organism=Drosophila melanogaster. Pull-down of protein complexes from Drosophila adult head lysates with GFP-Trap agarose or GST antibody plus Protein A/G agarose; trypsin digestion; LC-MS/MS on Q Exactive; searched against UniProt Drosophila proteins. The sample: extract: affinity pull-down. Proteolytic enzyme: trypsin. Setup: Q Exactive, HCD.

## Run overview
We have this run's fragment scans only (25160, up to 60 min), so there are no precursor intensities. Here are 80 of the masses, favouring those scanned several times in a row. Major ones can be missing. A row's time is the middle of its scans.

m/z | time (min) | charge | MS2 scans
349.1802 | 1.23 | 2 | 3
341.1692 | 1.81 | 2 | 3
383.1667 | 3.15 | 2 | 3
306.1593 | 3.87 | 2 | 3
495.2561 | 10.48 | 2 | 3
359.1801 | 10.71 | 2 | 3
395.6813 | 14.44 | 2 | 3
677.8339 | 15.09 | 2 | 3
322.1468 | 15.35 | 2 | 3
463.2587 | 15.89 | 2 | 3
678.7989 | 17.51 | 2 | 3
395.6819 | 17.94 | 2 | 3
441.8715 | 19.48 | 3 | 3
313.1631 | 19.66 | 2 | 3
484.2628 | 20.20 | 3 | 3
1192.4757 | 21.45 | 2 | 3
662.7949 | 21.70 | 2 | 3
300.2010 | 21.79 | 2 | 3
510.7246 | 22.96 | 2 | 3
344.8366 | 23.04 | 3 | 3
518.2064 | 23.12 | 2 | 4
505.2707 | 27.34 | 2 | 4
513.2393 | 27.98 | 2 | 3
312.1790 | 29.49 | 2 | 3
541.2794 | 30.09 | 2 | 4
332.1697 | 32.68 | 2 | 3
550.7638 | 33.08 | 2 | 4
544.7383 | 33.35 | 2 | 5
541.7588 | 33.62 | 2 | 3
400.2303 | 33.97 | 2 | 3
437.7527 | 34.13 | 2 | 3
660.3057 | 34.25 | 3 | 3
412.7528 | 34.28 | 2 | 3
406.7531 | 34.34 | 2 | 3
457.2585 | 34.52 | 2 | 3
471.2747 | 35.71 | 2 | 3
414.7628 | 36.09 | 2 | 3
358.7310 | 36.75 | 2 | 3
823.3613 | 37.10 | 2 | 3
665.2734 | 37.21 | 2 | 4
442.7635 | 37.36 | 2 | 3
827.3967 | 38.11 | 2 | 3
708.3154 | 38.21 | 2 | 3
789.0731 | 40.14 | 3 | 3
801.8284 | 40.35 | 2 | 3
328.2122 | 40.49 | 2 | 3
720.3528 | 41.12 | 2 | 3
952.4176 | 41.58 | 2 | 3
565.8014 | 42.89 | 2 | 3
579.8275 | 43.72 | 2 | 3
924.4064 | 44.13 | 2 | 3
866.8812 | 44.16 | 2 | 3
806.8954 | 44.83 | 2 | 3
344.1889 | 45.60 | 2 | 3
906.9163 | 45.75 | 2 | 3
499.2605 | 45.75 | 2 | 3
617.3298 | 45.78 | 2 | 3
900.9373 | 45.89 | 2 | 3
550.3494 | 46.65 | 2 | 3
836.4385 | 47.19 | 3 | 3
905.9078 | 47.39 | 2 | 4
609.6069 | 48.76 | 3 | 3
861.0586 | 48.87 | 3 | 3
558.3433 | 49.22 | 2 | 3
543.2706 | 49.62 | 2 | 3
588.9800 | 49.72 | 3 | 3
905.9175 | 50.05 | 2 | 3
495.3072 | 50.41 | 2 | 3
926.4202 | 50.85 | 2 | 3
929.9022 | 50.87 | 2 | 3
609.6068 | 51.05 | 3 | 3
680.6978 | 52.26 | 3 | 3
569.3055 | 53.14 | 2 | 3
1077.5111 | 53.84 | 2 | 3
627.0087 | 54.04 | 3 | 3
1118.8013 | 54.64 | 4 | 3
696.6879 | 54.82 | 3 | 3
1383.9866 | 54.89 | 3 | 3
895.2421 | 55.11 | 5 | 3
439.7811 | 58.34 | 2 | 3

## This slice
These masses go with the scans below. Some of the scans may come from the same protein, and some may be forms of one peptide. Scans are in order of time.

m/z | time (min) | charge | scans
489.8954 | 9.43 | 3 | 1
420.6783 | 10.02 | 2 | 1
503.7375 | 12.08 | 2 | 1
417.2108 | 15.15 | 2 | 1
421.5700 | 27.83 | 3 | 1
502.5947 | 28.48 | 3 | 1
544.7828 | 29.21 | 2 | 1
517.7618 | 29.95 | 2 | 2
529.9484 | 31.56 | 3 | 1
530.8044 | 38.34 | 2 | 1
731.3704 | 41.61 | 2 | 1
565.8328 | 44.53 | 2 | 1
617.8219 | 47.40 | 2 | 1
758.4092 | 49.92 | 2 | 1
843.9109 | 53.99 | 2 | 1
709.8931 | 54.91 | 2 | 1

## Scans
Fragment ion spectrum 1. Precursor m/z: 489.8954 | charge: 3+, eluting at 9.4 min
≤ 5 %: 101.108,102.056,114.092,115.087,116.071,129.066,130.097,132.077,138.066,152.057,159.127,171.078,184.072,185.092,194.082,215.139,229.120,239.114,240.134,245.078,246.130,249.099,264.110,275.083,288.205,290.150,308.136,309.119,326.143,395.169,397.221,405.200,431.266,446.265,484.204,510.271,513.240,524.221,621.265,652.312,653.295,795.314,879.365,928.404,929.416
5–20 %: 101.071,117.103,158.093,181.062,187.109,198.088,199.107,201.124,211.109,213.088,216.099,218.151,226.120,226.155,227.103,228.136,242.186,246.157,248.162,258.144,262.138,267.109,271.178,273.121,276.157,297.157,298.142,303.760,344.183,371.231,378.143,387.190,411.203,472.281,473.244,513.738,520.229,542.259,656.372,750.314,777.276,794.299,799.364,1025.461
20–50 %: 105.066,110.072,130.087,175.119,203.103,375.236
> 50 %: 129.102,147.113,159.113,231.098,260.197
Candidate: VQSQPEEQHEEK
Probability: 99%
Lower-ranked matches: -
From: dihydropyrimidinase (CRMP, D3YE81)
Peak labels: 147.113 y1; 276.157 y2; 405.200 y3; 203.103 y3 2+; 542.259 y4; 799.364 y6; 928.404 y7; 1025.461 y8; 513.240 y8 2+; 228.136 b2; 129.102 y1-H2O; 130.087 y1-NH3; 258.144 y2-H2O; 387.190 y3-H2O; 652.312 y5-H2O; 653.295 y5-NH3; 211.109 b2-NH3; 297.157 b3-H2O; 298.142 b3-NH3; 395.169 internal EQH; 484.204 internal QPEE; 621.265 internal PEEQH; 750.314 internal PEEQHE; 101.071 Imm-Q; 101.108 Imm-K; 102.056 Imm-E; 110.072 Imm-H

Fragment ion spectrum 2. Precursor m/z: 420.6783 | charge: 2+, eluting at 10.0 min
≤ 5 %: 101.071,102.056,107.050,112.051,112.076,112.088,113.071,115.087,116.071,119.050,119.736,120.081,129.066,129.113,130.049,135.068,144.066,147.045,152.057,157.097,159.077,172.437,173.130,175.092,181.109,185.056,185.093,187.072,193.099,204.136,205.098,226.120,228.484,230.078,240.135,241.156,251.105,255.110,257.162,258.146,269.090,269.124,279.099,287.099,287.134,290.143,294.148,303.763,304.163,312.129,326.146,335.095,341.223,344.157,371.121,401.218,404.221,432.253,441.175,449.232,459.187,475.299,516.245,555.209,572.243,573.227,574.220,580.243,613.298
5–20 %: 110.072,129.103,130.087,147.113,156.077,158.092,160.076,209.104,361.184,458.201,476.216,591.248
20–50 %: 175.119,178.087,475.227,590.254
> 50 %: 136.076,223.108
Candidate: SYDNGER
Probability: 85%
Lower-ranked matches: -
From: cAMP-dependent protein kinase type II regulatory subunit (Pka-R2, P81900)
Peak labels: 175.119 y1; 304.163 y2; 361.184 y3; 475.227 y4; 590.254 y5; 251.105 b2; 158.092 y1-NH3; 287.134 y2-NH3; 344.157 y3-NH3; 458.201 y4-NH3; 572.243 y5-H2O; 573.227 y5-NH3; 223.108 a2; 159.077 internal GE-CO; 187.072 internal GE; 230.078 internal DN; 279.099 internal YD; 287.099 internal DNG; 102.056 Imm-E; 112.088 Imm-R-NH3; 129.113 Imm-R; 136.076 Imm-Y

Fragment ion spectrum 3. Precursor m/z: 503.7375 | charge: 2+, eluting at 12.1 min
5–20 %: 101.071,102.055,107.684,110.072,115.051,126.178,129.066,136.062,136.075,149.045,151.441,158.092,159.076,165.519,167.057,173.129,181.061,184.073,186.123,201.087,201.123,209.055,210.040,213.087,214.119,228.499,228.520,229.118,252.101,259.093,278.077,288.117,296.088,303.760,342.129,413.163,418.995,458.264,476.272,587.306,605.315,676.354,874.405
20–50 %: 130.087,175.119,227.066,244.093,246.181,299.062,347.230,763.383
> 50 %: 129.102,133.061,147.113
Candidate: DQSAEETVK
Probability: 99%
Lower-ranked matches: -
From: a variant or close relative of Sorbitol dehydrogenase (Sord1, Q960H1)
Peak labels: 147.113 y1; 246.181 y2; 347.230 y3; 476.272 y4; 605.315 y5; 676.354 y6; 763.383 y7; 244.093 b2; 129.102 y1-H2O; 130.087 y1-NH3; 458.264 y4-H2O; 587.306 y5-H2O; 227.066 b2-NH3; 288.117 internal SAE; 101.071 Imm-Q; 102.055 Imm-E

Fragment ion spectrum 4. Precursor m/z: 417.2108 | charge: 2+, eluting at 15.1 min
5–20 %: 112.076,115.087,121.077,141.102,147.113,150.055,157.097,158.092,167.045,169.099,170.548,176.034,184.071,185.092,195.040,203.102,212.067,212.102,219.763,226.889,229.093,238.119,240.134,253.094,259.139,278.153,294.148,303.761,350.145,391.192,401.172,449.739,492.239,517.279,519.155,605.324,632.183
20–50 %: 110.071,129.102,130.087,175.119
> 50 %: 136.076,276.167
Candidate: NNITDTR
Probability: 99%
Lower-ranked matches: -
From: cAMP-dependent protein kinase type II regulatory subunit (Pka-R2, P81900)
Peak labels: 175.119 y1; 276.167 y2; 391.192 y3; 492.239 y4; 605.324 y5; 229.093 b2; 158.092 y1-NH3; 259.139 y2-NH3; 212.067 b2-NH3

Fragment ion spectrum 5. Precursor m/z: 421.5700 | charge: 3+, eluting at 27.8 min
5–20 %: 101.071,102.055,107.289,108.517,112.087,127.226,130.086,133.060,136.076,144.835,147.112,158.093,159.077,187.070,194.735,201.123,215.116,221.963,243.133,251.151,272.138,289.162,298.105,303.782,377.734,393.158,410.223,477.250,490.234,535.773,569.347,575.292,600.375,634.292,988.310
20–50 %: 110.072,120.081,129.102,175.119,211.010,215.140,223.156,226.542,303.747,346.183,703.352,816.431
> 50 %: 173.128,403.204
Candidate: VPIHLQSAQNR
Probability: 95%
Lower-ranked matches: -
From: dihydropyrimidinase (CRMP, D3YE81)
Peak labels: 175.119 y1; 289.162 y2; 575.292 y5; 703.352 y6; 816.431 y7; 477.250 y8 2+; 158.093 y1-NH3; 272.138 y2-NH3; 101.071 Imm-Q; 110.072 Imm-H; 112.087 Imm-R-NH3

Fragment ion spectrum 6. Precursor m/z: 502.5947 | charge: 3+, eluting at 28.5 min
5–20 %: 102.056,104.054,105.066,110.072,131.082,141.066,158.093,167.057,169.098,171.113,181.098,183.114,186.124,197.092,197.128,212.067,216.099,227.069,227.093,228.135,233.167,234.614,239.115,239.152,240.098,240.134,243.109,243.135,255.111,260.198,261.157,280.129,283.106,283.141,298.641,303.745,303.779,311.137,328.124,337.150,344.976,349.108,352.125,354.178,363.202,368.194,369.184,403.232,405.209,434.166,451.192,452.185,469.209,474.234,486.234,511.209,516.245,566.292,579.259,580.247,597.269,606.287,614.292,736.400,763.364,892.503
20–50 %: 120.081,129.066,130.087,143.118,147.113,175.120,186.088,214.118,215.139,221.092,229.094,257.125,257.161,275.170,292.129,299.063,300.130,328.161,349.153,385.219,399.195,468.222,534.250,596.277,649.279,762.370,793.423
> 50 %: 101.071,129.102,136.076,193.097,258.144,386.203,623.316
Candidate: VNNASQVGLGYQQK
Probability: 99%
Lower-ranked matches: -
From: Voltage-dependent anion-selective channel (porin, Q94920)
Peak labels: 147.113 y1; 275.170 y2; 403.232 y3; 566.292 y4; 623.316 y5; 736.400 y6; 793.423 y7; 892.503 y8; 214.118 b2; 328.161 b3; 399.195 b4; 486.234 b5; 614.292 b6; 129.102 y1-H2O; 130.087 y1-NH3; 257.161 y2-H2O; 258.144 y2-NH3; 385.219 y3-H2O; 386.203 y3-NH3; 606.287 y5-NH3; 197.092 b2-NH3; 311.137 b3-NH3; 468.222 b5-H2O; 469.209 b5-NH3; 596.277 b6-H2O; 597.269 b6-NH3; 186.124 a2; 228.135 internal GLG; 300.130 internal NNA; 349.153 internal GYQ; 101.071 Imm-Q; 136.076 Imm-Y

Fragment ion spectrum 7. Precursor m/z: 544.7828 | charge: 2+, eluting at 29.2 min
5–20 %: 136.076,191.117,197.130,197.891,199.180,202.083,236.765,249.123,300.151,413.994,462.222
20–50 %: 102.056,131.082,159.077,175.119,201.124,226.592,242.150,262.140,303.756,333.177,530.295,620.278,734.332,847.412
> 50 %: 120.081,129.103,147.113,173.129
Candidate: AGLINSAEADK
Probability: 99%
Lower-ranked matches: -
From: FI12865p (CG9515-RA, D0Z741)
Peak labels: 147.113 y1; 262.140 y2; 333.177 y3; 462.222 y4; 734.332 y7; 847.412 y8; 242.150 b3; 129.103 y1-H2O; 102.056 Imm-E

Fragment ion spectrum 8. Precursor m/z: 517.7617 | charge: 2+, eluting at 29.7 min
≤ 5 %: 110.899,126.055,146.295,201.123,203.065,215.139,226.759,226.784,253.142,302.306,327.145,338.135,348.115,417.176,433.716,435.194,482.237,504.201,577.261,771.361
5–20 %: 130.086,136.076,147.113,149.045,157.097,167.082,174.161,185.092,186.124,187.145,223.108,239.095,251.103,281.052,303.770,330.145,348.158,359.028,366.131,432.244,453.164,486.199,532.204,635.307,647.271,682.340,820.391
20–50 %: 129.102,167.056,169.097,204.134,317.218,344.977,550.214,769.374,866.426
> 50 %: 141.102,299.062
Candidate: APPSYSDLGK
Probability: 99%
Lower-ranked matches: -
From: Voltage-dependent anion-selective channel (porin, Q94920)
Peak labels: 147.113 y1; 204.134 y2; 317.218 y3; 432.244 y4; 682.340 y6; 769.374 y7; 866.426 y8; 433.716 y8 2+; 482.237 y9 2+; 169.097 b2; 129.102 y1-H2O; 130.086 y1-NH3; 186.124 y2-H2O; 141.102 a2; 157.097 internal PS-CO; 167.082 internal PS-H2O; 185.092 internal PS; 203.065 internal SD; 223.108 internal SY-CO; 251.103 internal SY; 338.135 internal SYS; 366.131 internal YSD; 453.164 internal SYSD; 550.214 internal PSYSD; 647.271 internal PPSYSD; 136.076 Imm-Y

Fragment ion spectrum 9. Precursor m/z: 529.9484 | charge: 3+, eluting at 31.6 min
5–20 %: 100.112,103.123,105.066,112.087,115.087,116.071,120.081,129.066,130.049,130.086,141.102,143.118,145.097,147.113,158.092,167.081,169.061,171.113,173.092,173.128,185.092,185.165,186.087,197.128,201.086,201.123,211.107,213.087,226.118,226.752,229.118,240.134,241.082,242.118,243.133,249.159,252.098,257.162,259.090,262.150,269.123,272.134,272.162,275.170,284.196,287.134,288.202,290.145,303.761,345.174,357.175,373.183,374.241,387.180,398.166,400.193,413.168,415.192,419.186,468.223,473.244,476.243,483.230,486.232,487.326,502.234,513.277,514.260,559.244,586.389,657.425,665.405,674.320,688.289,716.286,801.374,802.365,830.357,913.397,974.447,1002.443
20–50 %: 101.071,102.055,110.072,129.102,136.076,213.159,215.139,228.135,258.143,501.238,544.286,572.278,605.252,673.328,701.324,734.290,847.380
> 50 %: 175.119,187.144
Candidate: RDQTAEETAVLVQK
Probability: 99%
Lower-ranked matches: -
From: Sorbitol dehydrogenase (Sord1, Q960H1)
Peak labels: 147.113 y1; 275.170 y2; 374.241 y3; 487.326 y4; 586.389 y5; 657.425 y6; 272.134 b2; 400.193 b3; 501.238 b4; 572.278 b5; 701.324 b6; 830.357 b7; 1002.443 b9; 129.102 y1-H2O; 130.086 y1-NH3; 257.162 y2-H2O; 258.143 y2-NH3; 483.230 b4-H2O; 242.118 b4-H2O 2+; 913.397 b8-H2O; 473.244 a4; 673.328 a6; 802.365 a7; 974.447 a9; 101.071 Imm-Q; 102.055 Imm-E; 112.087 Imm-R-NH3

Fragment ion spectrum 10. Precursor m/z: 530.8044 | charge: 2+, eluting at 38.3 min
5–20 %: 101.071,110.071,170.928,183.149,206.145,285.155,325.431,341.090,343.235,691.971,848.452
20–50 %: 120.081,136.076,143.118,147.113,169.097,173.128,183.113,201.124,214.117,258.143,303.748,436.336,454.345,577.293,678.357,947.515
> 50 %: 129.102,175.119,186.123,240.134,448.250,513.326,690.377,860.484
Candidate: LSGIIETATR
Probability: 99%
Lower-ranked matches: -
From: FI12865p (CG9515-RA, D0Z741)
Peak labels: 175.119 y1; 448.250 y4; 577.293 y5; 690.377 y6; 860.484 y8; 947.515 y9; 201.124 b2; 258.143 b3; 183.113 b2-H2O; 240.134 b3-H2O; 173.128 a2

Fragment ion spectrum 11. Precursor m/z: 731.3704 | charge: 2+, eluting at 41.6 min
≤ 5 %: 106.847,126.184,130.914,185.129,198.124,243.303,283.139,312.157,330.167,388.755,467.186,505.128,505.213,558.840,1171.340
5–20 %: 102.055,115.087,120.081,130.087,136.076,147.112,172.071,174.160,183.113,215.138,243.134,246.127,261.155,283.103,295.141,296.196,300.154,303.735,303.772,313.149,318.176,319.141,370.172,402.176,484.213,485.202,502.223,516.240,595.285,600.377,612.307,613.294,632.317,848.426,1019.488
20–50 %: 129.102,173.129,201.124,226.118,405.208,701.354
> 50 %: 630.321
Candidate: LSLEGNFAPQSGNK
Probability: 99%
Lower-ranked matches: -
From: Voltage-dependent anion-selective channel (porin, Q94920)
Peak labels: 147.112 y1; 261.155 y2; 318.176 y3; 405.208 y4; 630.321 y6; 701.354 y7; 848.426 y8; 1019.488 y10; 201.124 b2; 129.102 y1-H2O; 130.087 y1-NH3; 516.240 y5-NH3; 612.307 y6-H2O; 613.294 y6-NH3; 183.113 b2-H2O; 296.196 b3-H2O; 173.129 a2; 172.071 internal GN; 198.124 internal PQ-CO; 215.138 internal LE-CO; 226.118 internal PQ; 243.134 internal LE; 295.141 internal PQS-H2O; 300.154 internal LEG; 312.157 internal SLE-H2O; 313.149 internal PQS; 319.141 internal GNF; 330.167 internal SLE; 370.172 internal PQSG; 484.213 internal PQSGN; 102.055 Imm-E; 120.081 Imm-F

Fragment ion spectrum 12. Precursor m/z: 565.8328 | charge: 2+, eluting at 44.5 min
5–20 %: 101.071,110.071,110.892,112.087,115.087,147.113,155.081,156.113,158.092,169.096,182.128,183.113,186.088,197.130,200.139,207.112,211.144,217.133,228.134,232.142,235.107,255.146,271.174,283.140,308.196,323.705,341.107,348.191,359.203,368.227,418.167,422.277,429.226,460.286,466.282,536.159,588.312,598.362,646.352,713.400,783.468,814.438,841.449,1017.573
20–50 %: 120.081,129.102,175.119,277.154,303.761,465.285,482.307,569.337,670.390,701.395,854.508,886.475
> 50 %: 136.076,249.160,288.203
Candidate: IYAITSPPIR
Probability: 99%
Lower-ranked matches: -
From: dihydropyrimidinase (CRMP, D3YE81)
Peak labels: 175.119 y1; 288.203 y2; 482.307 y4; 569.337 y5; 670.390 y6; 783.468 y7; 854.508 y8; 1017.573 y9; 277.154 b2; 348.191 b3; 158.092 y1-NH3; 271.174 y2-NH3; 368.227 y3-NH3; 465.285 y4-NH3; 249.160 a2; 207.112 internal YA-CO; 211.144 internal PI; 235.107 internal YA; 308.196 internal PPI; 112.087 Imm-R-NH3; 136.076 Imm-Y

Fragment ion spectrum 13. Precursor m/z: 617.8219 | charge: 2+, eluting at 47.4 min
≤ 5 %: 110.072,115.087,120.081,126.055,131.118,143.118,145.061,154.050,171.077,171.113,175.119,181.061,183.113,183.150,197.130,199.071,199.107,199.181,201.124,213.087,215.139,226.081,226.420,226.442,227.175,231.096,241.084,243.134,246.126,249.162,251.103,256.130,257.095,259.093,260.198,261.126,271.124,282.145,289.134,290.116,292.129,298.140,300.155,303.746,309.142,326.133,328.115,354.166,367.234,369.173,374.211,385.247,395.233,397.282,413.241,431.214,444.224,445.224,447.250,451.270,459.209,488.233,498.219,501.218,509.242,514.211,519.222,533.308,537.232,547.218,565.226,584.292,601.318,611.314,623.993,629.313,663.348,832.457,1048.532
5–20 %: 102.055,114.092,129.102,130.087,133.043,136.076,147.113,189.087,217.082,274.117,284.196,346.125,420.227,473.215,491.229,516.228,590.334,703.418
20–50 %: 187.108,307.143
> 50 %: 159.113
Candidate: SVSEEIGILC[Carbamidomethyl]K
Probability: 99%
Lower-ranked matches: -
From: dihydropyrimidinase (CRMP, D3YE81)
Peak labels: 147.113 y1; 307.143 y2; 420.227 y3; 533.308 y4; 590.334 y5; 703.418 y6; 832.457 y7; 1048.532 y9; 187.108 b2; 129.102 y1-H2O; 130.087 y1-NH3; 289.134 y2-H2O; 290.116 y2-NH3; 256.130 b3-H2O; 514.211 b5-H2O; 159.113 a2; 143.118 internal IG-CO; 171.113 internal IG; 189.087 internal SE-CO; 199.071 internal SE-H2O; 199.181 internal IL-CO; 215.139 internal EI-CO; 217.082 internal SE; 227.175 internal IL; 231.096 internal EE-CO; 241.084 internal EE-H2O; 243.134 internal EI; 259.093 internal EE; 282.145 internal EIG-H2O; 284.196 internal IGI; 300.155 internal EIG; 328.115 internal SEE-H2O; 346.125 internal SEE; 397.282 internal IGIL; 413.241 internal EIGI; 459.209 internal SEEI; 102.055 Imm-E; 133.043 Imm-C(cam)

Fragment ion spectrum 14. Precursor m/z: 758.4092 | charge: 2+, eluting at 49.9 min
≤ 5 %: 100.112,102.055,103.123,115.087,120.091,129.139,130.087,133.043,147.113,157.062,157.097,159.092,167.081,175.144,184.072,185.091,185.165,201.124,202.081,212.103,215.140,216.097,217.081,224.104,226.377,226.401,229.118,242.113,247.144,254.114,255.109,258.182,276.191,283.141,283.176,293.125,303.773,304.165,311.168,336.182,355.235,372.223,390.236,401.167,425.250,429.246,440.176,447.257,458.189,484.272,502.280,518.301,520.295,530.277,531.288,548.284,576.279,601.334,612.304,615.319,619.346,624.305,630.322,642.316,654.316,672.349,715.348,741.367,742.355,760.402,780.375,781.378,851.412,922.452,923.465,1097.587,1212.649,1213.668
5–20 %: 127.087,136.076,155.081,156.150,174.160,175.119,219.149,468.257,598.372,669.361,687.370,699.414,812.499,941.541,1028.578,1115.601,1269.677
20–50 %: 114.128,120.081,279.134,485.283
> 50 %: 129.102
Candidate: FVGPSSEITIPGGVR
Probability: 99%
Lower-ranked matches: -
From: dihydropyrimidinase (CRMP, D3YE81)
Peak labels: 175.119 y1; 485.283 y5; 598.372 y6; 699.414 y7; 812.499 y8; 941.541 y9; 1028.578 y10; 1115.601 y11; 1212.649 y12; 1269.677 y13; 247.144 b2; 304.165 b3; 468.257 y5-NH3; 1097.587 y11-H2O; 219.149 a2; 212.103 internal PGG; 224.104 internal GPS-H2O; 242.113 internal GPS; 401.167 internal PSSE; 102.055 Imm-E; 120.081 Imm-F

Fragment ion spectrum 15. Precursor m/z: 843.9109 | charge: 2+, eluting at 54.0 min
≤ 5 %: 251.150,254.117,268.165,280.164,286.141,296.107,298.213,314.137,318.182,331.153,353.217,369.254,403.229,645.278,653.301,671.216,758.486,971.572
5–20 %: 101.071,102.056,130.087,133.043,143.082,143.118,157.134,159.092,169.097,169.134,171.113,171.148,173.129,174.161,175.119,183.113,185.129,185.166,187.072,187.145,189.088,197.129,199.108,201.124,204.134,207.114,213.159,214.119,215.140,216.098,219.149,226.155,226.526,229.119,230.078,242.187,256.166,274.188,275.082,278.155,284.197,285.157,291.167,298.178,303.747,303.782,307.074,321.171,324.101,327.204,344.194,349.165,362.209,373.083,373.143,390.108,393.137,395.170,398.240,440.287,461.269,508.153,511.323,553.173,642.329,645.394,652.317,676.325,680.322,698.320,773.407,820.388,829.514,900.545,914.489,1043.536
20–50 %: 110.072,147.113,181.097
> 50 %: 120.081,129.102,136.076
Candidate: YC[Carbamidomethyl]NDYAAALALVASGK
Probability: 99%
Lower-ranked matches: -
From: Sorbitol dehydrogenase (Sord1, Q960H1)
Peak labels: 147.113 y1; 204.134 y2; 291.167 y3; 362.209 y4; 461.269 y5; 645.394 y7; 758.486 y8; 829.514 y9; 900.545 y10; 971.572 y11; 324.101 b2; 553.173 b4; 129.102 y1-H2O; 130.087 y1-NH3; 344.194 y4-H2O; 296.107 a2; 214.119 internal AAA; 216.098 internal ASG; 256.166 internal AAL; 284.197 internal ALV; 298.213 internal LAL; 327.204 internal AAAL; 390.108 internal C[Carbamidomethyl]ND; 133.043 Imm-C(cam); 136.076 Imm-Y

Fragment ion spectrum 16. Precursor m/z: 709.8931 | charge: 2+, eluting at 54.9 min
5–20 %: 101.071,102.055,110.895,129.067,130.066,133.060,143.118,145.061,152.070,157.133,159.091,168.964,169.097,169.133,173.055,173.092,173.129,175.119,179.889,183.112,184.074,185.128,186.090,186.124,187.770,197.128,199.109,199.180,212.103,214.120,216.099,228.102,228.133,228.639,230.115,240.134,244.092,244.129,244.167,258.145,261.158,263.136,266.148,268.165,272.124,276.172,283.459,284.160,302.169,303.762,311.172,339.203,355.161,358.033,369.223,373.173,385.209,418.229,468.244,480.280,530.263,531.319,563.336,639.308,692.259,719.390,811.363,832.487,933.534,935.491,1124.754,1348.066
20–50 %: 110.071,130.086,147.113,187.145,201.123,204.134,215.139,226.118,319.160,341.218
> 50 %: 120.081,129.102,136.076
Candidate: DGVTLTLSTLVDGK
Probability: 99%
Lower-ranked matches: -
From: Voltage-dependent anion-selective channel (porin, Q94920)
Peak labels: 147.113 y1; 204.134 y2; 319.160 y3; 418.229 y4; 531.319 y5; 719.390 y7; 832.487 y8; 933.534 y9; 173.055 b2; 272.124 b3; 373.173 b4; 129.102 y1-H2O; 130.086 y1-NH3; 186.124 y2-H2O; 355.161 b4-H2O; 468.244 b5-H2O; 145.061 a2; 244.129 a3

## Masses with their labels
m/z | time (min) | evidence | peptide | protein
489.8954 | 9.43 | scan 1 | VQSQPEEQHEEK | CRMP
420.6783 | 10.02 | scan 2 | SYDNGER | Pka-R2
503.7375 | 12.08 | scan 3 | DQSAEETVK | a variant or close relative of Sord1
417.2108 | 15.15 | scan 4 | NNITDTR | Pka-R2
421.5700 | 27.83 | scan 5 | VPIHLQSAQNR | CRMP
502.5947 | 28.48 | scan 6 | VNNASQVGLGYQQK | porin
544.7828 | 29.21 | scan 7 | AGLINSAEADK | FI12865p (D0Z741)
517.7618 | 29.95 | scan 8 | APPSYSDLGK | porin
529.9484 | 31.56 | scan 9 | RDQTAEETAVLVQK | Sord1
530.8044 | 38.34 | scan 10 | LSGIIETATR | FI12865p (D0Z741)
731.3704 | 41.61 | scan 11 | LSLEGNFAPQSGNK | porin
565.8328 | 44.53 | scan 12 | IYAITSPPIR | CRMP
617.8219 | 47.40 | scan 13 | SVSEEIGILC[Carbamidomethyl]K | CRMP
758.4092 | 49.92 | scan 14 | FVGPSSEITIPGGVR | CRMP
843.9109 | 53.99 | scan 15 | YC[Carbamidomethyl]NDYAAALALVASGK | Sord1
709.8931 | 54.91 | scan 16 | DGVTLTLSTLVDGK | porin

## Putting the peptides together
- Scans 1, 5, 12, 13 and 14: 5 peptides of dihydropyrimidinase (CRMP, D3YE81). These scans cover residues 11-21, 49-63, 154-164, 303-312 and 490-501 of its 589 residues.
- Scans 2 and 4: 2 peptides of cAMP-dependent protein kinase type II regulatory subunit (Pka-R2, P81900). These scans cover residues 262-268 and 371-377 of its 377 residues.
- Scans 3, 9 and 15: 3 peptides of Sorbitol dehydrogenase (Sord1, Q960H1) or of its close relatives.
- Scans 6, 8, 11 and 16: 4 peptides of Voltage-dependent anion-selective channel (porin, Q94920). These scans cover residues 2-11, 96-109, 236-249 and 252-265 of its 282 residues.
- Scans 7 and 10: 2 peptides of FI12865p (CG9515-RA, D0Z741). These scans cover residues 67-77 and 151-160 of its 481 residues.